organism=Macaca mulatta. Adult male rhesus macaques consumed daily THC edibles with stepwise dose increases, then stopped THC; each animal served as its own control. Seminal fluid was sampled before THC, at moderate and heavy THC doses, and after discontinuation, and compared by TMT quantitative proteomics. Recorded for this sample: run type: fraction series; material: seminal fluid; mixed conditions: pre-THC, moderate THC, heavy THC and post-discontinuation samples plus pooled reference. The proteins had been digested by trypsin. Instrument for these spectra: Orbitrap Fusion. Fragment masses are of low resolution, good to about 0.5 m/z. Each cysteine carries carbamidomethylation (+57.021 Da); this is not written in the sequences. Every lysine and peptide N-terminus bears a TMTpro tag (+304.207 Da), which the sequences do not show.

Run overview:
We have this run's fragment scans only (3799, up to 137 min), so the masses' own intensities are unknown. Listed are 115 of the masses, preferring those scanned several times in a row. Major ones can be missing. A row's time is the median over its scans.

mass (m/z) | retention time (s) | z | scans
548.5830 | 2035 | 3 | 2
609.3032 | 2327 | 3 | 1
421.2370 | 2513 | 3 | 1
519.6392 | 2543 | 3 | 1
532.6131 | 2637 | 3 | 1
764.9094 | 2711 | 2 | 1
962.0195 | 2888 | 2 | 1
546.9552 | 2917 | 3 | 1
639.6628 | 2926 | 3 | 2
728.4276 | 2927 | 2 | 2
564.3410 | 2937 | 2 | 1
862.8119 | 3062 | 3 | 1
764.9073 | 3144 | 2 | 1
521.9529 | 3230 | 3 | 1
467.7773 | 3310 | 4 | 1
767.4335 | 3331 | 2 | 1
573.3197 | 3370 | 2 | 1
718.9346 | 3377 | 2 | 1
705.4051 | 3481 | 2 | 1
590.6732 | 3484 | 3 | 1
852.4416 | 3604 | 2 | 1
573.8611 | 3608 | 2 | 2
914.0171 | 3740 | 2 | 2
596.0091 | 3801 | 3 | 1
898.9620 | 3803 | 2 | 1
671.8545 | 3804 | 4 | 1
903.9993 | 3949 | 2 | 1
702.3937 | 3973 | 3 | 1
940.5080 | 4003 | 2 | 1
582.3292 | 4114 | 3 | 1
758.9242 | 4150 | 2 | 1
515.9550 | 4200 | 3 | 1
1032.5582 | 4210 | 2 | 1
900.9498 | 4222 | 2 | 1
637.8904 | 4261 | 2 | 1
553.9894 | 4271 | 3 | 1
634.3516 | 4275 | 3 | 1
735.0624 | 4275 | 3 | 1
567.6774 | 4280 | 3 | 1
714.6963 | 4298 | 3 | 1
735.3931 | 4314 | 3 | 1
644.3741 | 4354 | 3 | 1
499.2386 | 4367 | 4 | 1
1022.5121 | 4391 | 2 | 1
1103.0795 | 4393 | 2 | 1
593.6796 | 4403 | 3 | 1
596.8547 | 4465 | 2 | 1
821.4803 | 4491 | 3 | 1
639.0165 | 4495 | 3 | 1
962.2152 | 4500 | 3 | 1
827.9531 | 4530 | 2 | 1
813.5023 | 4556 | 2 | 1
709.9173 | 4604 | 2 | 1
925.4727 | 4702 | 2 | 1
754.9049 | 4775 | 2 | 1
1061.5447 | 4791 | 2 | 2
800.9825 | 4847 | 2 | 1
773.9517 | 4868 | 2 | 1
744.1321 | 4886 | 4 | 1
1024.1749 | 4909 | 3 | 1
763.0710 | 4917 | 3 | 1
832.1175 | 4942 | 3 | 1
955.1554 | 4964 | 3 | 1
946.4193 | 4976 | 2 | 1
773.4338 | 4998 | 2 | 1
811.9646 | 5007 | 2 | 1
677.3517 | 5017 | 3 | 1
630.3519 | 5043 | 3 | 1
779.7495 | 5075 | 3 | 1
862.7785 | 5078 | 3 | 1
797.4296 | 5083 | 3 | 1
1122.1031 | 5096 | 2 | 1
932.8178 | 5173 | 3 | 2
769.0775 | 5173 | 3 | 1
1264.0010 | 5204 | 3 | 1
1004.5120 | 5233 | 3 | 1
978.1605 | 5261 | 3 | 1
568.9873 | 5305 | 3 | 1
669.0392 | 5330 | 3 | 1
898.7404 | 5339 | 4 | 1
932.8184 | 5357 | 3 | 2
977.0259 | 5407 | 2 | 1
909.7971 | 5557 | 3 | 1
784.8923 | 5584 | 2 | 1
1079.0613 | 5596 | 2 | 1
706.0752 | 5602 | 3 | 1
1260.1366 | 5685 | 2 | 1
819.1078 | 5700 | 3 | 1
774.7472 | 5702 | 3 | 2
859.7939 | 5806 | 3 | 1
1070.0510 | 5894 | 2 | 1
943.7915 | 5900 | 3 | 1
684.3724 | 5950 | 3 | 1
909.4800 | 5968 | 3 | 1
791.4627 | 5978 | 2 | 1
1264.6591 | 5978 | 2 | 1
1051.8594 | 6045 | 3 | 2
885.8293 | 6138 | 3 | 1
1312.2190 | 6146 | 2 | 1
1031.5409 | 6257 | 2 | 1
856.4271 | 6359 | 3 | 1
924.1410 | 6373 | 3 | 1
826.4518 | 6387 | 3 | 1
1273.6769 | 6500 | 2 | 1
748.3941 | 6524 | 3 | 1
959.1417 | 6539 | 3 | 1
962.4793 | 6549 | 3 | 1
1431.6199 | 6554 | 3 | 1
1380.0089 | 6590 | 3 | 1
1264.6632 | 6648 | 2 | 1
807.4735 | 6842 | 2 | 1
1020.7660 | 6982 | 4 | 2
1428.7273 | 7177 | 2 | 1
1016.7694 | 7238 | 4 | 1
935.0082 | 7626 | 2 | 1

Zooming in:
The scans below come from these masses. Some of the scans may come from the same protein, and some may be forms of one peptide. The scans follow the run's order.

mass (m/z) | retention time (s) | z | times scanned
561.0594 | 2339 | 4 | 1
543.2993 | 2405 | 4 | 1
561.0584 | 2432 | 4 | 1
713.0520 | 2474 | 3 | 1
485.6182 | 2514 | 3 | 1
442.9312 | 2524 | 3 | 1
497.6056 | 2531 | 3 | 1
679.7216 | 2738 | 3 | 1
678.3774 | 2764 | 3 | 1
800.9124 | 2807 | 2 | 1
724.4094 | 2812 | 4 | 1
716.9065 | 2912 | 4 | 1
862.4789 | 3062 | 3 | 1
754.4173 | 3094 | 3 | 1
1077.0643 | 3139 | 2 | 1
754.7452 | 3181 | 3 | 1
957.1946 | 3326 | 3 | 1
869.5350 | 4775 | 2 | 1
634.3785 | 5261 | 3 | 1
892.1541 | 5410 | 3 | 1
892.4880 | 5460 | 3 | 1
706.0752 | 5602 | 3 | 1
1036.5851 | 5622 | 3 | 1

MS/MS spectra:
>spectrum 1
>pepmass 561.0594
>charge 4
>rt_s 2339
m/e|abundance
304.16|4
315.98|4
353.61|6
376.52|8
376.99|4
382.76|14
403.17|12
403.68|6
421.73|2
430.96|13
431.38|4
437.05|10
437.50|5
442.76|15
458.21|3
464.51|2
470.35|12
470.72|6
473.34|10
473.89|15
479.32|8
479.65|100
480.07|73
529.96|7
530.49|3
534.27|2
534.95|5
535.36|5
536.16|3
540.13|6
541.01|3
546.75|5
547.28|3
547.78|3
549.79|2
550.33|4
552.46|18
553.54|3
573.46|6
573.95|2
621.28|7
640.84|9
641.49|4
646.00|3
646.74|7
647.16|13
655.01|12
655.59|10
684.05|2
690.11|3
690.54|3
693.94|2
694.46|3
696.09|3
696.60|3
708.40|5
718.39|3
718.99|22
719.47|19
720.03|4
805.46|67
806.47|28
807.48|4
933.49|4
Fragment annotation:
304.16,y2
534.27,y4
621.28,y5
708.40,y6
805.46,y7
403.17,y7^2
473.34,b3^2
655.01,b6^2
718.99,b7^2
479.65,b7^3
806.47,y7 iso1
First choice: AHKISYQPSSTEER
Est. probability: 99%
Source protein: Semenogelin II (A0A5F8AN13)

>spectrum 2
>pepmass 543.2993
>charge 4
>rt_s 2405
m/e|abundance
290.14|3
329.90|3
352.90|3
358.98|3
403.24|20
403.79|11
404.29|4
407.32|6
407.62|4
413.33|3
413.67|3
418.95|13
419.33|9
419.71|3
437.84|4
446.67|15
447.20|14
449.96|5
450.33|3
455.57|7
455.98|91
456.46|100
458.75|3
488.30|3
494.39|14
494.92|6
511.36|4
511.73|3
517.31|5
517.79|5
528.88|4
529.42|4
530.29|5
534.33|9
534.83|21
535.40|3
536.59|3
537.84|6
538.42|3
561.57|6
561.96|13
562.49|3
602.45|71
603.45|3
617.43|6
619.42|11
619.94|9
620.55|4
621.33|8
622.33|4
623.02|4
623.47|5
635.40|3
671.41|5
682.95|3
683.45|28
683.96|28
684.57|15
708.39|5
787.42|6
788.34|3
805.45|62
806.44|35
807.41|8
Relative to scan 1, the neutral mass is about 71.04 Da lighter. Shared peaks include that scan's y4, y5, y6, y7 and y7^2. Moved by the same mass, divided by the ion's charge: that scan's b6^2 to 619.42 (b5^2 here), b7^2 to 683.45 (b6^2 here), b7^3 to 455.98 (b6^3 here).
Fragment annotation:
534.33,y4
621.33,y5
708.39,y6
805.45,y7
403.24,y7^2
494.39,b3^2
619.42,b5^2
683.45,b6^2
455.98,b6^3
622.33,y5 iso1
806.44,y7 iso1
First choice: HKISYQPSSTEER
Est. probability: 99%
Source protein: Semenogelin II (A0A5F8AN13)

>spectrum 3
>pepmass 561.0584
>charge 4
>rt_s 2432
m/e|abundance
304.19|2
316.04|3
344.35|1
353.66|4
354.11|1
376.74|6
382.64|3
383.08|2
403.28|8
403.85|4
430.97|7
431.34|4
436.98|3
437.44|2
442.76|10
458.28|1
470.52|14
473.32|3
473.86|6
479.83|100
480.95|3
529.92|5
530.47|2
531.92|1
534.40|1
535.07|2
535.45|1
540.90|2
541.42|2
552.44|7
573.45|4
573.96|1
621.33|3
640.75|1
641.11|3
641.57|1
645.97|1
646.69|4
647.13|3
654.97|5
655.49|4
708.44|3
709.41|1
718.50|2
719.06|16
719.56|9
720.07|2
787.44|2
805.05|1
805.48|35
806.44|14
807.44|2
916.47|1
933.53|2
Same precursor as scan 1, but 2 min later. The peaks in common include that scan's b3^2, b6^2, b7^2, b7^3, y5, y6, y7 and y7^2.
Fragment annotation:
621.33,y5
708.44,y6
805.48,y7
403.28,y7^2
473.32,b3^2
529.92,b4^2
573.45,b5^2
654.97,b6^2
719.06,b7^2
479.83,b7^3
709.41,y6 iso1
806.44,y7 iso1
First choice: AHKISYQPSSTEER
Est. probability: 99%
Source protein: Semenogelin II (A0A5F8AN13)

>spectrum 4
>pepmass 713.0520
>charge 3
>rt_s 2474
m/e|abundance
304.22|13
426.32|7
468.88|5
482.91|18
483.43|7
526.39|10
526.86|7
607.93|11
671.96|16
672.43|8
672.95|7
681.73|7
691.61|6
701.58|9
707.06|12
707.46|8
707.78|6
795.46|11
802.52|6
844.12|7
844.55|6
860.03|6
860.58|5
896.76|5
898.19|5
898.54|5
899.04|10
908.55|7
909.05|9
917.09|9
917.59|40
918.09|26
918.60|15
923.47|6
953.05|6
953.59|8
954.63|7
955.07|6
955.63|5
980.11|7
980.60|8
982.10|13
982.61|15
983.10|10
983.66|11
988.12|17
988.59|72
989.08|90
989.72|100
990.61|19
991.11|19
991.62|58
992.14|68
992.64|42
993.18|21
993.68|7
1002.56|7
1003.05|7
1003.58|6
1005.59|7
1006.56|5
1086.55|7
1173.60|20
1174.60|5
Fragment annotation:
304.22,y2
795.46,y7
923.47,y8
1086.55,y9
1173.60,y10
860.03,y12^2
426.32,b2^2
482.91,b3^2
526.39,b4^2
607.93,b5^2
671.96,b6^2
802.52,b9^2
917.59,b11^2
982.10,b12^2
1174.60,y10 iso1
First choice: NKISYQSSSTEER
Est. probability: 99%
Source protein: Semenogelin II (A0A5F8AN13)

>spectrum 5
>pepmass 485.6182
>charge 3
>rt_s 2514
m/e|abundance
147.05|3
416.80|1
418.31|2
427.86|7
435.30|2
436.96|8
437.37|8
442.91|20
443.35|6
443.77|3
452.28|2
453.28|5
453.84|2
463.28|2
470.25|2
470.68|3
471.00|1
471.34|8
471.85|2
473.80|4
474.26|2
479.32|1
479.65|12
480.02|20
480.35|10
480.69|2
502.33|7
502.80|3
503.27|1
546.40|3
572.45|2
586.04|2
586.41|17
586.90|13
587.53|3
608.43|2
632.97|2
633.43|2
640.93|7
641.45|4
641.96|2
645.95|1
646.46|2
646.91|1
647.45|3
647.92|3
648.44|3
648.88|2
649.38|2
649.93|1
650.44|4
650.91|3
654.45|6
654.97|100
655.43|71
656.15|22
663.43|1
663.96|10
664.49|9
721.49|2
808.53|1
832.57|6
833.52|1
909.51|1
Fragment annotation:
147.05,y1
452.28,y4
721.49,y6
418.31,b1
546.40,b2
647.45,b3
502.33,b6^2
586.41,b8^2
654.97,b9^2
437.37,b9^3
480.02,precursor-18^3
First choice: LQTSLRPAHQ
Est. probability: 99%
Source protein: Semenogelin II (A0A5F8AN13)

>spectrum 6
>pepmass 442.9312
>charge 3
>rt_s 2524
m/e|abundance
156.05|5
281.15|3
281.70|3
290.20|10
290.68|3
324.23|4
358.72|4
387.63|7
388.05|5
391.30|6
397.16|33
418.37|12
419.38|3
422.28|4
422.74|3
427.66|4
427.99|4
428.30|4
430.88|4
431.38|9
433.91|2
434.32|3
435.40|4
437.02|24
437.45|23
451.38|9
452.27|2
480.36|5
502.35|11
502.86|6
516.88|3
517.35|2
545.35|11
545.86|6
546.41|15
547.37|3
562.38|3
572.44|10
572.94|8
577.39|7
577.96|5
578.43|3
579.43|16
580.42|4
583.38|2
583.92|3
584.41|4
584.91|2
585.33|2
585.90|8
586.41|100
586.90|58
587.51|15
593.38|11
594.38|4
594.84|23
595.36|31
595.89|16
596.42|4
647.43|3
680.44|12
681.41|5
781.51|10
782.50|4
Relative to scan 5, this peptide measures about 128.06 Da lighter. Shared peaks include that scan's b1, b2, b3, b6^2 and b8^2. Moved by the same mass: that scan's y4 to 324.23 (y3 here), y6 to 593.38 (y5 here).
Fragment annotation:
156.05,y1
324.23,y3
480.36,y4
593.38,y5
680.44,y6
781.51,y7
391.30,y7^2
418.37,b1
546.41,b2
647.43,b3
502.35,b6^2
586.41,b8^2
437.02,precursor-18^3
419.38,b1 iso1
547.37,b2 iso1
594.38,y5 iso1
681.41,y6 iso1
782.50,y7 iso1
First choice: LQTSLRPAH
Est. probability: 99%
Source protein: Semenogelin II (A0A5F8AN13)

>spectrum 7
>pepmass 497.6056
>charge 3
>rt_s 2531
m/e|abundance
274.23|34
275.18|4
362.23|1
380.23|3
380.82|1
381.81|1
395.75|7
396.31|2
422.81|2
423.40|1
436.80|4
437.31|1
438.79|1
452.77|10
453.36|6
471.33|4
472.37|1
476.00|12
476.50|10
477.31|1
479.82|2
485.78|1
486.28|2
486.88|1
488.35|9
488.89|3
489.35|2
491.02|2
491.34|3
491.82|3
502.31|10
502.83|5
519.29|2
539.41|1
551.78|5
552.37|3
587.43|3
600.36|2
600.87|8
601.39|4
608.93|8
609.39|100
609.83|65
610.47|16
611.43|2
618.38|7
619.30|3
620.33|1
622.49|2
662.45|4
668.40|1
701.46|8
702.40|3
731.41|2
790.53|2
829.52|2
Fragment annotation:
274.23,y2
488.35,y4
587.43,y5
701.46,y6
662.45,b3
395.75,b4^2
452.77,b5^2
502.31,b6^2
551.78,b7^2
609.39,b8^2
702.40,y6 iso1
First choice: GHYQNVVDVR
Est. probability: 99%
Source protein: Semenogelin II (A0A5F8AN13)

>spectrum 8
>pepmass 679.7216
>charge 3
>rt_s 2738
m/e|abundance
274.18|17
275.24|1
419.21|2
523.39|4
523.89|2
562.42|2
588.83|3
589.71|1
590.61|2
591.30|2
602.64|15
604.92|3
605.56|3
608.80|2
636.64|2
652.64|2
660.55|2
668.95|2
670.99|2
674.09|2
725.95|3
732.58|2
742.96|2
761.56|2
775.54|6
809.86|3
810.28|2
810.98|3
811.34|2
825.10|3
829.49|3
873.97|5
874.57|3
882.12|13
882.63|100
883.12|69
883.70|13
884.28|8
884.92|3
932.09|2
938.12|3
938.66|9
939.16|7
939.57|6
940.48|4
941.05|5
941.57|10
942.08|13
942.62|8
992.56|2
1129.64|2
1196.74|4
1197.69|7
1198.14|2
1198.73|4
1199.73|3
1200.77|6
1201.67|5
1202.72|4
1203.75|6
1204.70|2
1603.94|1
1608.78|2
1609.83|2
Relative to scan 7, this peptide measures about 546.35 Da heavier. The peaks in common include scan 7's y2. Moved by the same mass, divided by the ion's charge: scan 7's b4^2 to 668.95 (b6^2 here), b5^2 to 725.95 (b7^2 here), b6^2 to 775.54 (b8^2 here), b7^2 to 825.10 (b9^2 here), b8^2 to 882.63 (b10^2 here).
Fragment annotation:
274.18,y2
829.49,y7
992.56,y8
1129.64,y9
809.86,y11^2
419.21,b1
523.39,b4^2
604.92,b5^2
668.95,b6^2
725.95,b7^2
775.54,b8^2
825.10,b9^2
882.63,b10^2
First choice: NKGHYQNVVDVR
Est. probability: 99%
Source protein: Semenogelin II (A0A5F8AN13)

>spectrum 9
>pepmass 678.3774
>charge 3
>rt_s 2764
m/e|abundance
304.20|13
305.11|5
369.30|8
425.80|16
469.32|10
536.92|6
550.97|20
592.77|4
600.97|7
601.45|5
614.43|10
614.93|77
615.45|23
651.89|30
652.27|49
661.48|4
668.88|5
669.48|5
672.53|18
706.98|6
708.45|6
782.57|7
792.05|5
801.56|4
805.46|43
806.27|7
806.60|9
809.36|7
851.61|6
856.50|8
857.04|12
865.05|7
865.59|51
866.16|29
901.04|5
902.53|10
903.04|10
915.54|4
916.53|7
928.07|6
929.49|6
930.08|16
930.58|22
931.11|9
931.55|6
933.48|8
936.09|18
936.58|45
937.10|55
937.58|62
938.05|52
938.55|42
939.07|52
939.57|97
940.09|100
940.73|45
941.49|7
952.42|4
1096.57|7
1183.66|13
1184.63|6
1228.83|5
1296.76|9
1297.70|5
Against scan 2, the neutral mass is about 137.06 Da lighter. The peaks in common include scan 2's y6 and y7. Moved by the same mass, divided by the ion's charge: scan 2's b3^2 to 425.80 (b2^2 here), b5^2 to 550.97 (b4^2 here), b6^2 to 614.93 (b5^2 here).
Fragment annotation:
304.20,y2
708.45,y6
805.46,y7
933.48,y8
1096.57,y9
1183.66,y10
1296.76,y11
369.30,b1^2
425.80,b2^2
937.58,b3
469.32,b3^2
550.97,b4^2
1228.83,b5
614.93,b5^2
706.98,b7^2
865.59,b10^2
930.08,b11^2
915.54,y8-18
792.05,b9-18^2
672.53,precursor-18^3
806.27,y7 iso1
1184.63,y10 iso1
1297.70,y11 iso1
First choice: KISYQPSSTEER
Est. probability: 99%
Source protein: Semenogelin II (A0A5F8AN13)

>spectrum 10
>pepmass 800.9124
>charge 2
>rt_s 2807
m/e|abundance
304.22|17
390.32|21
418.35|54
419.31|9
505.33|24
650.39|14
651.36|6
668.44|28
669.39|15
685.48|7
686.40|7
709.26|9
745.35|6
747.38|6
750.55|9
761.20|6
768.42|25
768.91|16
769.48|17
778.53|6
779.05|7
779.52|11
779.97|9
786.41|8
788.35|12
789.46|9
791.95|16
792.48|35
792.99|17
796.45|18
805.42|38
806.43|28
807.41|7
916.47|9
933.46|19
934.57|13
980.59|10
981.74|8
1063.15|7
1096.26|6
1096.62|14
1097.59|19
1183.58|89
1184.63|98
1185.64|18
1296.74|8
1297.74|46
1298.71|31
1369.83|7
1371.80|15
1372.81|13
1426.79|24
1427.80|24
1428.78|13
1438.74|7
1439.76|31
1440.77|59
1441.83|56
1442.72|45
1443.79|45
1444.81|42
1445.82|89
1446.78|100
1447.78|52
Relative to scan 9, the neutral mass is about 432.30 Da lighter. The peaks in common include scan 9's y2, y7, y8, y9 and y10. Moved by the same mass: scan 9's b3 to 505.33 (b2 here), b5 to 796.45 (b4 here).
Fragment annotation:
304.22,y2
805.42,y7
933.46,y8
1096.62,y9
1183.58,y10
418.35,b1
505.33,b2
668.44,b3
796.45,b4
980.59,b6
1297.74,b9
1426.79,b10
788.35,y7-17
916.47,y8-17
650.39,b3-18
778.53,b4-18
779.52,b4-17
390.32,a1
768.42,a4
791.95,precursor-18^2
419.31,b1 iso1
651.36,b3-18 iso1
669.39,b3 iso1
934.57,y8 iso1
981.74,b6 iso1
1298.71,b9 iso1
1427.80,b10 iso1
First choice: ISYQPSSTEER
Est. probability: 99%
Source protein: Semenogelin II (A0A5F8AN13)

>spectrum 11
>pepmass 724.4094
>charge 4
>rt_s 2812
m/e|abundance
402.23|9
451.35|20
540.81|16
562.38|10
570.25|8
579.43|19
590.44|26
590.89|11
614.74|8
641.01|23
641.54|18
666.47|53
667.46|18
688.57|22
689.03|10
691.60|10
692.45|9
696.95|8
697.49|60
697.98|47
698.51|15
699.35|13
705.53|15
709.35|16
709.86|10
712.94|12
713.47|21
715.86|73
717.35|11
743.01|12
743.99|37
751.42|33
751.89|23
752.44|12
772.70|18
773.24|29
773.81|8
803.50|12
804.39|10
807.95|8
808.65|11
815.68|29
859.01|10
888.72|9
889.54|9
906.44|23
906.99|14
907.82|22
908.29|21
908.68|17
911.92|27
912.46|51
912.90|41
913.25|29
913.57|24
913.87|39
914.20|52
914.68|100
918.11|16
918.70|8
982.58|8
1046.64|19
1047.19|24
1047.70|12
Fragment annotation:
451.35,y1
579.43,y2
666.47,y3
803.50,y4
751.42,y10^2
807.95,y11^2
908.29,y13^2
540.81,b4^2
590.44,b5^2
641.01,b6^2
697.49,b7^2
918.11,b11^2
1046.64,b13^2
743.99,b14^3
562.38,y2-17
667.46,y3 iso1
First choice: SQKQVTIPSQEQEHSQK
Est. probability: 99%
Source protein: Semenogelin II (A0A5F8AN13)

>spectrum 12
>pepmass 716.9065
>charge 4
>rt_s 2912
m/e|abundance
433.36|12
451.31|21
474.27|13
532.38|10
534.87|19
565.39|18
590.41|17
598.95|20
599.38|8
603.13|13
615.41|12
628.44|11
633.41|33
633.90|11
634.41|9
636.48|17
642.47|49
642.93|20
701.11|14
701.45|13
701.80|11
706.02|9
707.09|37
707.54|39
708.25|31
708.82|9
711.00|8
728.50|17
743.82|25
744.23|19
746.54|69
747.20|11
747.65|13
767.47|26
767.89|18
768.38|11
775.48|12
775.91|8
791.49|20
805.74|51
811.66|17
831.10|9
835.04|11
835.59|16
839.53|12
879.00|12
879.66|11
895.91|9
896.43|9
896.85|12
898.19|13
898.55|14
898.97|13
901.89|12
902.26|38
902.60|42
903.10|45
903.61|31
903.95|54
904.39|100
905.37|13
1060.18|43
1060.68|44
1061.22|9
Fragment annotation:
451.31,y1
565.39,y2
636.48,y3
642.47,y6^2
775.48,y8^2
839.53,y9^2
904.39,y10^2
1060.18,y13^2
707.09,y13^3
532.38,b2
633.41,b3
746.54,b4
791.49,b11^2
835.04,b12^2
615.41,b3-18
728.50,b4-18
433.36,b1 or y1-18
First choice: QVTIPSQEQEHSQKANK
Est. probability: 99%
Source protein: Semenogelin II (A0A5F8AN13)

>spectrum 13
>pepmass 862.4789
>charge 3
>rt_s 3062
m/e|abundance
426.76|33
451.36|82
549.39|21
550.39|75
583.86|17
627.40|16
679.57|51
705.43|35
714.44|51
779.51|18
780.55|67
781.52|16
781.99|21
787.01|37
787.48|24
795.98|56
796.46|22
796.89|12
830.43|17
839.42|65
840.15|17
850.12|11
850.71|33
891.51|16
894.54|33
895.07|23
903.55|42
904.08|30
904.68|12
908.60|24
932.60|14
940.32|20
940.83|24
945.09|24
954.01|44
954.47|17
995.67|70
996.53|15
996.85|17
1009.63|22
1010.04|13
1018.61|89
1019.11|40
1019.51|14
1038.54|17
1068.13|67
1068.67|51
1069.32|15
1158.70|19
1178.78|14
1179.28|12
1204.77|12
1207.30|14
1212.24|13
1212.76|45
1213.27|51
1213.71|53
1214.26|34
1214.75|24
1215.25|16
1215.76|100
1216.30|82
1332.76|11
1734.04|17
Fragment annotation:
451.36,y1
550.39,y2
679.57,y3
780.55,y4
908.60,y5
995.67,y6
1158.70,y7
1332.76,y9
1734.04,y13
426.76,b2^2
583.86,b5^2
627.40,b6^2
714.44,b8^2
795.98,b9^2
839.42,b10^2
903.55,b11^2
954.01,b12^2
1018.61,b13^2
1068.13,b14^2
891.51,y5-17
705.43,b8-18^2
787.01,b9-18^2
830.43,b10-18^2
894.54,b11-18^2
945.09,b12-18^2
1009.63,b13-18^2
781.52,y4 iso1
996.53,y6 iso1
First choice: KDVSQSSSYSQTEVK
Est. probability: 99%
Source protein: Semenogelin II (A0A5F8AN13)

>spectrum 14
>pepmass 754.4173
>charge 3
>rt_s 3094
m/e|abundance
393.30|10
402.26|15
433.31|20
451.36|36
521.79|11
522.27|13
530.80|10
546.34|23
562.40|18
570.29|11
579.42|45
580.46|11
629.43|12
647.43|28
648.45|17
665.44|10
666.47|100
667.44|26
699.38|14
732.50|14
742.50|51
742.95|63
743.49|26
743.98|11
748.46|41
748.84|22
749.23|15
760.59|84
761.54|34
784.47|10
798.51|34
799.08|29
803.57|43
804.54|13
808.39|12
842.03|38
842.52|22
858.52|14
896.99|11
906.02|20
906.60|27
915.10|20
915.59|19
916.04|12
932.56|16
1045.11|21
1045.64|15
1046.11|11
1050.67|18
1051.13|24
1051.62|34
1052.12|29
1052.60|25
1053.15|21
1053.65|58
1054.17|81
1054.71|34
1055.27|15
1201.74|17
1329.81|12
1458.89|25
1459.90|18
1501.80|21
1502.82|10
Fragment annotation:
451.36,y1
579.42,y2
666.47,y3
803.57,y4
402.26,y4^2
932.56,y5
530.80,y6^2
1501.80,y10
858.52,y12^2
915.10,y13^2
433.31,b1
546.34,b2
647.43,b3
760.59,b4
1201.74,b8
1329.81,b9
665.44,b9^2
1458.89,b10
798.51,b11^2
842.03,b12^2
562.40,y2-17
629.43,b3-18
896.99,b13-18^2
732.50,a4
742.50,b4-18 or y10-18^2
906.02,b13^2 or y13-18^2
748.46,precursor-18^3
580.46,y2 iso1
667.44,y3 iso1
761.54,b4 iso1
804.54,y4 iso1
1459.90,b10 iso1
1502.82,y10 iso1
First choice: QITIPSQEQEHSQK
Est. probability: 99%
Source protein: Semenogelin II (A0A5F8AN13)

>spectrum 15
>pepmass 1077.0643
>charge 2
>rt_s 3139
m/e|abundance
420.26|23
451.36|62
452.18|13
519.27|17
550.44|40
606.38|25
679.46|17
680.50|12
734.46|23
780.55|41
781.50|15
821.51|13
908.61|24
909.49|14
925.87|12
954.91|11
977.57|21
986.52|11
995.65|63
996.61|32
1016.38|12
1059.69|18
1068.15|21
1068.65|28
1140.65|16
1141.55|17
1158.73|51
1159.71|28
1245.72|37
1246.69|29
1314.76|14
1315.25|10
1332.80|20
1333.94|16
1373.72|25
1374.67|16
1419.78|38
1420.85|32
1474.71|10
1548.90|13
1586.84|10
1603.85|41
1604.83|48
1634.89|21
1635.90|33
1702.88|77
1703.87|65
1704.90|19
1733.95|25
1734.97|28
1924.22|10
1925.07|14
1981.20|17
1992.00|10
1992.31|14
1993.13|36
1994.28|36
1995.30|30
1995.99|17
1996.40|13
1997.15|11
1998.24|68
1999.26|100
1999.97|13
Compared with scan 13, the neutral mass is about 432.30 Da lighter. Recurring here: scan 13's y1, y2, y3, y4, y6, y7, y9 and y13.
Fragment annotation:
451.36,y1
550.44,y2
679.46,y3
780.55,y4
995.65,y6
1158.73,y7
1245.72,y8
1332.80,y9
1419.78,y10
1634.89,y12
1733.95,y13
420.26,b1
519.27,b2
606.38,b3
734.46,b4
821.51,b5
1373.72,b10
1474.71,b11
1603.85,b12
1702.88,b13
1314.76,y9-18
977.57,b7-18
1141.55,b8-17
1586.84,b12-17
908.61,y5 or b6
1140.65,b8-18 or y7-18
1068.15,precursor-18^2
452.18,y1 iso1
781.50,y4 iso1
996.61,y6 iso1
1159.71,y7 iso1
1246.69,y8 iso1
1333.94,y9 iso1
1374.67,b10 iso1
1420.85,y10 iso1
1604.83,b12 iso1
1703.87,b13 iso1
1734.97,y13 iso1
First choice: DVSQSSSYSQTEVK
Est. probability: 99%
Source protein: Semenogelin II (A0A5F8AN13)

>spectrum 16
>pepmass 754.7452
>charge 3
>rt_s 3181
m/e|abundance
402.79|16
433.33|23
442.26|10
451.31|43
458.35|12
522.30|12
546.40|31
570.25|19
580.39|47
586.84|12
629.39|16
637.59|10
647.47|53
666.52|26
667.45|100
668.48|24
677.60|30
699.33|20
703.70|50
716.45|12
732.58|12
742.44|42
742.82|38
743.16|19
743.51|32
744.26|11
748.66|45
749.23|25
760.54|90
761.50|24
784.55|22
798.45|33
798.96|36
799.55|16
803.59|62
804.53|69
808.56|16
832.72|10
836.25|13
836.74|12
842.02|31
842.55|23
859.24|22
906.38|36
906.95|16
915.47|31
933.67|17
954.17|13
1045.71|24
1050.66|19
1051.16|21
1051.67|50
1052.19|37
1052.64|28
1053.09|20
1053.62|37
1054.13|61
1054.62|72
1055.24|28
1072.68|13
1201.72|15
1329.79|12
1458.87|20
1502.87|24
Against scan 14, the neutral mass is about 0.98 Da heavier. Recurring here: scan 14's b4, b8, b9, b10, b11^2, b12^2, y1 and y13^2.
Fragment annotation:
451.31,y1
580.39,y2
667.45,y3
804.53,y4
402.79,y4^2
933.67,y5
703.70,y9^2
1502.87,y10
808.56,y11^2
859.24,y12^2
915.47,y13^2
433.33,b1
546.40,b2
647.47,b3
760.54,b4
1072.68,b7
1201.72,b8
1329.79,b9
1458.87,b10
798.45,b11^2
842.02,b12^2
906.38,b13^2
586.84,y7-18^2
743.16,y10-18^2
629.39,b3-18
732.58,a4
668.48,y3 iso1
761.50,b4 iso1
First choice: QITIPSQEQEHSQ[Deamidated]K
Est. probability: 99%
Source protein: Semenogelin II (A0A5F8AN13)

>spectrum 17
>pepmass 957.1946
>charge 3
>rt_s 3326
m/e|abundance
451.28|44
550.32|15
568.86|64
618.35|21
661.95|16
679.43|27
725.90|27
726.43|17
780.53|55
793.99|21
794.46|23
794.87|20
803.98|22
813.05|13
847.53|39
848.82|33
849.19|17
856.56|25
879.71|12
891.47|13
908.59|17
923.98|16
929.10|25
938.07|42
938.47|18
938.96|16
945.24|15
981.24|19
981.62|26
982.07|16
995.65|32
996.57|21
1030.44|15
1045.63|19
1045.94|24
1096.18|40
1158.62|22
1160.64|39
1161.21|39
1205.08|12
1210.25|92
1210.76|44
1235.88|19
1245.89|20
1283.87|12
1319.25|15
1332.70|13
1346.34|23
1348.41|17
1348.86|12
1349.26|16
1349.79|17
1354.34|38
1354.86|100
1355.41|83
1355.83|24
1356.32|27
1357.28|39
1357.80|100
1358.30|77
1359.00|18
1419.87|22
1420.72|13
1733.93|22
Compared with scan 13, the neutral mass is about 284.15 Da heavier. Recurring here: scan 13's y2, y3, y4, y5, y6, y7, y9 and y13. Moved by the same mass, divided by the ion's charge: that scan's b2^2 to 568.86 (b5^2 here), b5^2 to 725.90 (b8^2 here), b8^2 to 856.56 (b11^2 here), b9^2 to 938.07 (b12^2 here), b10^2 to 981.62 (b13^2 here).
Fragment annotation:
451.28,y1
550.32,y2
679.43,y3
780.53,y4
908.59,y5
995.65,y6
1158.62,y7
1332.70,y9
1419.87,y10
1733.93,y13
1205.08,y16^2
568.86,b5^2
1235.88,b6
618.35,b6^2
661.95,b7^2
725.90,b8^2
813.05,b10^2
856.56,b11^2
938.07,b12^2
981.62,b13^2
1045.94,b14^2
1096.18,b15^2
1160.64,b16^2
1210.25,b17^2
891.47,y5-17
847.53,b11-18^2
929.10,b12-18^2
803.98,y16^3 or b10-18^2
1245.89,y17-18^2 or y8
996.57,y6 iso1
1420.72,y10 iso1
First choice: GVQKDVSQSSSYSQTEVK
Est. probability: 99%
Source protein: Semenogelin II (A0A5F8AN13)

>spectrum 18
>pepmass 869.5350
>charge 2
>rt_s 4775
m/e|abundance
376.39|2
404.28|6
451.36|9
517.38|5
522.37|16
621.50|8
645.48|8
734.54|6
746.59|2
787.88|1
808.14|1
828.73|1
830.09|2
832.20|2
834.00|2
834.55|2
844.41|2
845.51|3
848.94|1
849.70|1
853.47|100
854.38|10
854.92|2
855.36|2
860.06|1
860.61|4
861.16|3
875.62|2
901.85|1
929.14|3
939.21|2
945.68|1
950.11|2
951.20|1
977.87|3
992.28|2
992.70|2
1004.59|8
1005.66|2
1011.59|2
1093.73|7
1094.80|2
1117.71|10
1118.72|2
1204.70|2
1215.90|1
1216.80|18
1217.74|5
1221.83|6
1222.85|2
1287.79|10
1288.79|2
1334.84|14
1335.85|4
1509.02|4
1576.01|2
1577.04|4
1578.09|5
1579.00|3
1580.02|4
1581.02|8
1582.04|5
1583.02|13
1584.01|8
Fragment annotation:
451.36,y1
522.37,y2
621.50,y3
734.54,y4
992.70,y6
1093.73,y7
1221.83,y8
1334.84,y9
404.28,b1
517.38,b2
645.48,b3
875.62,b5
1004.59,b6
1117.71,b7
1216.80,b8
1287.79,b9
845.51,y5-18
860.61,precursor-18^2
1005.66,b6 iso1
1094.80,y7 iso1
1118.72,b7 iso1
1217.74,b8 iso1
1222.85,y8 iso1
1288.79,b9 iso1
1335.85,y9 iso1
First choice: VLQTEELVAK
Est. probability: 99%
Source protein: Semenogelin II (A0A5F8AN13)

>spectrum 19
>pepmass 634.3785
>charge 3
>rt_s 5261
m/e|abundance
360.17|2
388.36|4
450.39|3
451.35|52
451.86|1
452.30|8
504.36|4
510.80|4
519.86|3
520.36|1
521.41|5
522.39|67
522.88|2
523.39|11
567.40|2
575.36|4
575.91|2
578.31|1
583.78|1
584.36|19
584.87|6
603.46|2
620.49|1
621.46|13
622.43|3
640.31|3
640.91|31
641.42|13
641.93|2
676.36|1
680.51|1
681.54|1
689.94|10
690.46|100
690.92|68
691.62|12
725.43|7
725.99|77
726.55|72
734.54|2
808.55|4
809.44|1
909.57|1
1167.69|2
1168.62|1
Relative to scan 18, this peptide measures about 163.06 Da heavier. Shared peaks include scan 18's y1, y2 and y3. Shifted by that mass: that scan's b3 to 808.55 (b4 here), b6 to 1167.69 (b7 here).
Fragment annotation:
451.35,y1
522.39,y2
621.46,y3
808.55,b4
909.57,b5
519.86,b6^2
1167.69,b7
584.36,b7^2
640.91,b8^2
690.46,b9^2
725.99,b10^2
504.36,y2-18
603.46,y3-18
510.80,b6-18^2
575.36,b7-18^2
622.43,y3 iso1
809.44,b4 iso1
1168.62,b7 iso1
First choice: YVLQTEELVAK
Est. probability: 99%
Source protein: Semenogelin II (A0A5F8AN13)

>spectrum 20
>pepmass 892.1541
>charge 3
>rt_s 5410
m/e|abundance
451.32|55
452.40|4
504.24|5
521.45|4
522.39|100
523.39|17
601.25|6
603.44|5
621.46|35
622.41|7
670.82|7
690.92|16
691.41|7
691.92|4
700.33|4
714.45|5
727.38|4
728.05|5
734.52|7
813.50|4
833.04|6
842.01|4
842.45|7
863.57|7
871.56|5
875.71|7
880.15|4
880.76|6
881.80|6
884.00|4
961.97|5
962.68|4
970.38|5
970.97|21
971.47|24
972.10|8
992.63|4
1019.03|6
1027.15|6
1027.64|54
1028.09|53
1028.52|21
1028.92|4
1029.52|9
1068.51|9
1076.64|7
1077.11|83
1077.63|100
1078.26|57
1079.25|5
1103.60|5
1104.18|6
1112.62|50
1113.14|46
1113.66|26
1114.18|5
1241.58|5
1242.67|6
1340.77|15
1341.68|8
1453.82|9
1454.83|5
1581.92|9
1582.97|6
Relative to scan 19, the neutral mass is about 773.33 Da heavier. The peaks in common include scan 19's y1, y2 and y3. Moved by the same mass, divided by the ion's charge: that scan's b4 to 1581.92 (b12 here), b7^2 to 971.47 (b15^2 here), b8^2 to 1027.64 (b16^2 here), b9^2 to 1077.11 (b17^2 here), b10^2 to 1112.62 (b18^2 here).
Fragment annotation:
451.32,y1
522.39,y2
621.46,y3
734.52,y4
992.63,y6
1241.58,b9
1340.77,b10
670.82,b10^2
1453.82,b11
727.38,b11^2
1581.92,b12
842.01,b13^2
971.47,b15^2
1027.64,b16^2
1077.11,b17^2
1112.62,b18^2
603.44,y3-18
1076.64,y7-17
833.04,b13-18^2
1103.60,b18-18^2
1068.51,b17-18^2 or b17-17^2
452.40,y1 iso1
523.39,y2 iso1
622.41,y3 iso1
1341.68,b10 iso1
1454.83,b11 iso1
1582.97,b12 iso1
First choice: TQGGSQTNYVLQTEELVAK
Est. probability: 99%
Source protein: Semenogelin II (A0A5F8AN13)

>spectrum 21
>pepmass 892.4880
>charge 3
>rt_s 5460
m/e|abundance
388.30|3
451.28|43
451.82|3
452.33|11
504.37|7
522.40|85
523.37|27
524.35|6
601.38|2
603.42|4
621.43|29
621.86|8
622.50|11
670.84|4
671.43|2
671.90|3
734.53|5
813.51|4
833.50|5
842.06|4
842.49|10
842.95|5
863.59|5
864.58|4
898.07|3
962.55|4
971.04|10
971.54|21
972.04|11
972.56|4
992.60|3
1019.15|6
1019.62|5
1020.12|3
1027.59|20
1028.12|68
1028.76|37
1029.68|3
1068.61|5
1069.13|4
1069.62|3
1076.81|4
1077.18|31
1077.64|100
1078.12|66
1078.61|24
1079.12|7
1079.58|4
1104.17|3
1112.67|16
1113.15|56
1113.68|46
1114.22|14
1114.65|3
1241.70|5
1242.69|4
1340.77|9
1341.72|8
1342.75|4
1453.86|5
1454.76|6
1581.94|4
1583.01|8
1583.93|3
Fragment annotation:
451.28,y1
522.40,y2
621.43,y3
734.53,y4
863.59,y5
992.60,y6
971.04,y14^2
621.86,b9^2
671.43,b10^2
1454.76,b11
1583.01,b12
842.49,b13^2
1028.12,b16^2
1077.64,b17^2
1113.15,b18^2
504.37,y2-18
603.42,y3-18
833.50,b13-18^2
1019.15,b16-18^2
1068.61,b17-18^2
1104.17,b18-18^2
523.37,y2 iso1
1583.93,b12 iso1
First choice: TQGGSQ[Deamidated]TNYVLQTEELVAK
Est. probability: 40%
Close rivals: TQGGSQTN[Deamidated]YVLQTEELVAK (confidence 20%); TQ[Deamidated]GGSQTNYVLQTEELVAK (confidence 15%); TQGGSQTNYVLQTEELVAK isolated at M+1 (confidence 5%)
Source protein: Semenogelin II (A0A5F8AN13)

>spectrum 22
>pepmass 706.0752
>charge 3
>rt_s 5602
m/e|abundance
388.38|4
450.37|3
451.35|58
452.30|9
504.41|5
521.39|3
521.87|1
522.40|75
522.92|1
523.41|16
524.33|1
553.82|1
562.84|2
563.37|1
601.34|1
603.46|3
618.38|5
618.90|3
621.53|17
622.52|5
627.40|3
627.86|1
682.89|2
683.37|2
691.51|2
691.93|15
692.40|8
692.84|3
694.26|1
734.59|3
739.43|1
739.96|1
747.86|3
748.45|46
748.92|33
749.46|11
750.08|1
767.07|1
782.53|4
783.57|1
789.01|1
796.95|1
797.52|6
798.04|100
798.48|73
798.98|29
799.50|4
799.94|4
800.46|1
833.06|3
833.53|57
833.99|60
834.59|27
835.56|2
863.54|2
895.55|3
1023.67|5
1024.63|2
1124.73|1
Compared with scan 19, this peptide measures about 215.09 Da heavier. Shared peaks include scan 19's y1, y2 and y3. Shifted by that mass, divided by the ion's charge: scan 19's b4 to 1023.67 (b6 here), b5 to 1124.73 (b7 here), b6^2 to 627.40 (b8^2 here), b7^2 to 691.93 (b9^2 here), b8^2 to 748.45 (b10^2 here).
Fragment annotation:
451.35,y1
522.40,y2
621.53,y3
734.59,y4
683.37,b3
782.53,b4
895.55,b5
1023.67,b6
1124.73,b7
627.40,b8^2
691.93,b9^2
748.45,b10^2
798.04,b11^2
833.53,b12^2
504.41,y2-18
603.46,y3-18
618.38,b8-18^2
682.89,b9-18^2
452.30,y1 iso1
622.52,y3 iso1
783.57,b4 iso1
1024.63,b6 iso1
First choice: TNYVLQTEELVAK
Est. probability: 99%
Source protein: Semenogelin II (A0A5F8AN13)

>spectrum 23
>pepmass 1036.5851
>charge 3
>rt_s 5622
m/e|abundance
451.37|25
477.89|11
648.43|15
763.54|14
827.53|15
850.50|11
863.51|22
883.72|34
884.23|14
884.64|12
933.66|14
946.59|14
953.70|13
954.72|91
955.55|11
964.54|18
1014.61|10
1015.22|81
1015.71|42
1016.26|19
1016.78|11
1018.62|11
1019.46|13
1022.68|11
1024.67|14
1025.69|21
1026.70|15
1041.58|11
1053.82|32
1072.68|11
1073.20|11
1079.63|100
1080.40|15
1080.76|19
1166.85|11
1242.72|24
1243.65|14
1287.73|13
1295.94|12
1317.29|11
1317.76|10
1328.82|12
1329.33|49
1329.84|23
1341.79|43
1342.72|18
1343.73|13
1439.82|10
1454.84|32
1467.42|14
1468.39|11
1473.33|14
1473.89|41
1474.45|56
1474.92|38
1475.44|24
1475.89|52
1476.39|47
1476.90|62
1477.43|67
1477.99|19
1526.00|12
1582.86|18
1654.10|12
Fragment annotation:
451.37,y1
883.72,y2
954.72,y3
477.89,y3^2
1053.82,y4
1166.85,y5
1295.94,y6
1526.00,y8
763.54,y8^2
1654.10,y9
884.23,y10^2
933.66,y11^2
1015.22,y12^2
1072.68,y13^2
1287.73,y18^2
648.43,b4
863.51,b6
964.54,b7
1079.63,b8
1242.72,b9
1341.79,b10
1454.84,b11
1582.86,b12
1329.33,b19^2
946.59,b7-18
955.55,y3 iso1
1243.65,b9 iso1
1342.72,b10 iso1
First choice: TQGGSQTN[Deamidated]YVLQTEELVAKK
Est. probability: 99%
Source protein: Semenogelin II (A0A5F8AN13)

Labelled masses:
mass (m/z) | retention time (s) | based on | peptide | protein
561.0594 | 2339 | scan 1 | AHKISYQPSSTEER | Semenogelin II (A0A5F8AN13)
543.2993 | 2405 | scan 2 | HKISYQPSSTEER | Semenogelin II (A0A5F8AN13)
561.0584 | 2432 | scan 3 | AHKISYQPSSTEER | Semenogelin II (A0A5F8AN13)
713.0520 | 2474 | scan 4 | NKISYQSSSTEER | Semenogelin II (A0A5F8AN13)
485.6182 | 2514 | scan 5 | LQTSLRPAHQ | Semenogelin II (A0A5F8AN13)
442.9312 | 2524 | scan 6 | LQTSLRPAH | Semenogelin II (A0A5F8AN13)
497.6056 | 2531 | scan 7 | GHYQNVVDVR | Semenogelin II (A0A5F8AN13)
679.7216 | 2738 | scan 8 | NKGHYQNVVDVR | Semenogelin II (A0A5F8AN13)
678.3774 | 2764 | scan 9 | KISYQPSSTEER | Semenogelin II (A0A5F8AN13)
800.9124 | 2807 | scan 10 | ISYQPSSTEER | Semenogelin II (A0A5F8AN13)
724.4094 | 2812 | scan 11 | SQKQVTIPSQEQEHSQK | Semenogelin II (A0A5F8AN13)
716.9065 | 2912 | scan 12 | QVTIPSQEQEHSQKANK | Semenogelin II (A0A5F8AN13)
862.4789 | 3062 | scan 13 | KDVSQSSSYSQTEVK | Semenogelin II (A0A5F8AN13)
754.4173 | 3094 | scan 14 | QITIPSQEQEHSQK | Semenogelin II (A0A5F8AN13)
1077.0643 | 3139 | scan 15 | DVSQSSSYSQTEVK | Semenogelin II (A0A5F8AN13)
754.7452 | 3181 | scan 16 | QITIPSQEQEHSQ[Deamidated]K | Semenogelin II (A0A5F8AN13)
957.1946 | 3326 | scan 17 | GVQKDVSQSSSYSQTEVK | Semenogelin II (A0A5F8AN13)
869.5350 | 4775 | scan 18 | VLQTEELVAK | Semenogelin II (A0A5F8AN13)
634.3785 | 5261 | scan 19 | YVLQTEELVAK | Semenogelin II (A0A5F8AN13)
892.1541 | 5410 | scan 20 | TQGGSQTNYVLQTEELVAK | Semenogelin II (A0A5F8AN13)
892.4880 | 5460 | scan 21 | TQGGSQ[Deamidated]TNYVLQTEELVAK (modification uncertain) | Semenogelin II (A0A5F8AN13)
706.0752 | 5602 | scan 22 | TNYVLQTEELVAK | Semenogelin II (A0A5F8AN13)
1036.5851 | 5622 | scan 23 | TQGGSQTN[Deamidated]YVLQTEELVAKK | Semenogelin II (A0A5F8AN13)

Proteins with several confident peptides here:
- Scans 1, 2, 3, 4, 5, 6, 7, 8, 9, 10, 11, 12, 13, 14, 15, 16, 17, 18, 19, 20, 21, 22 and 23: 20 peptides of Semenogelin II (A0A5F8AN13). These scans cover residues 180-199, 210-221, 228-237, 277-290, 298-315, 323-336 and 380-410 of its 756 residues.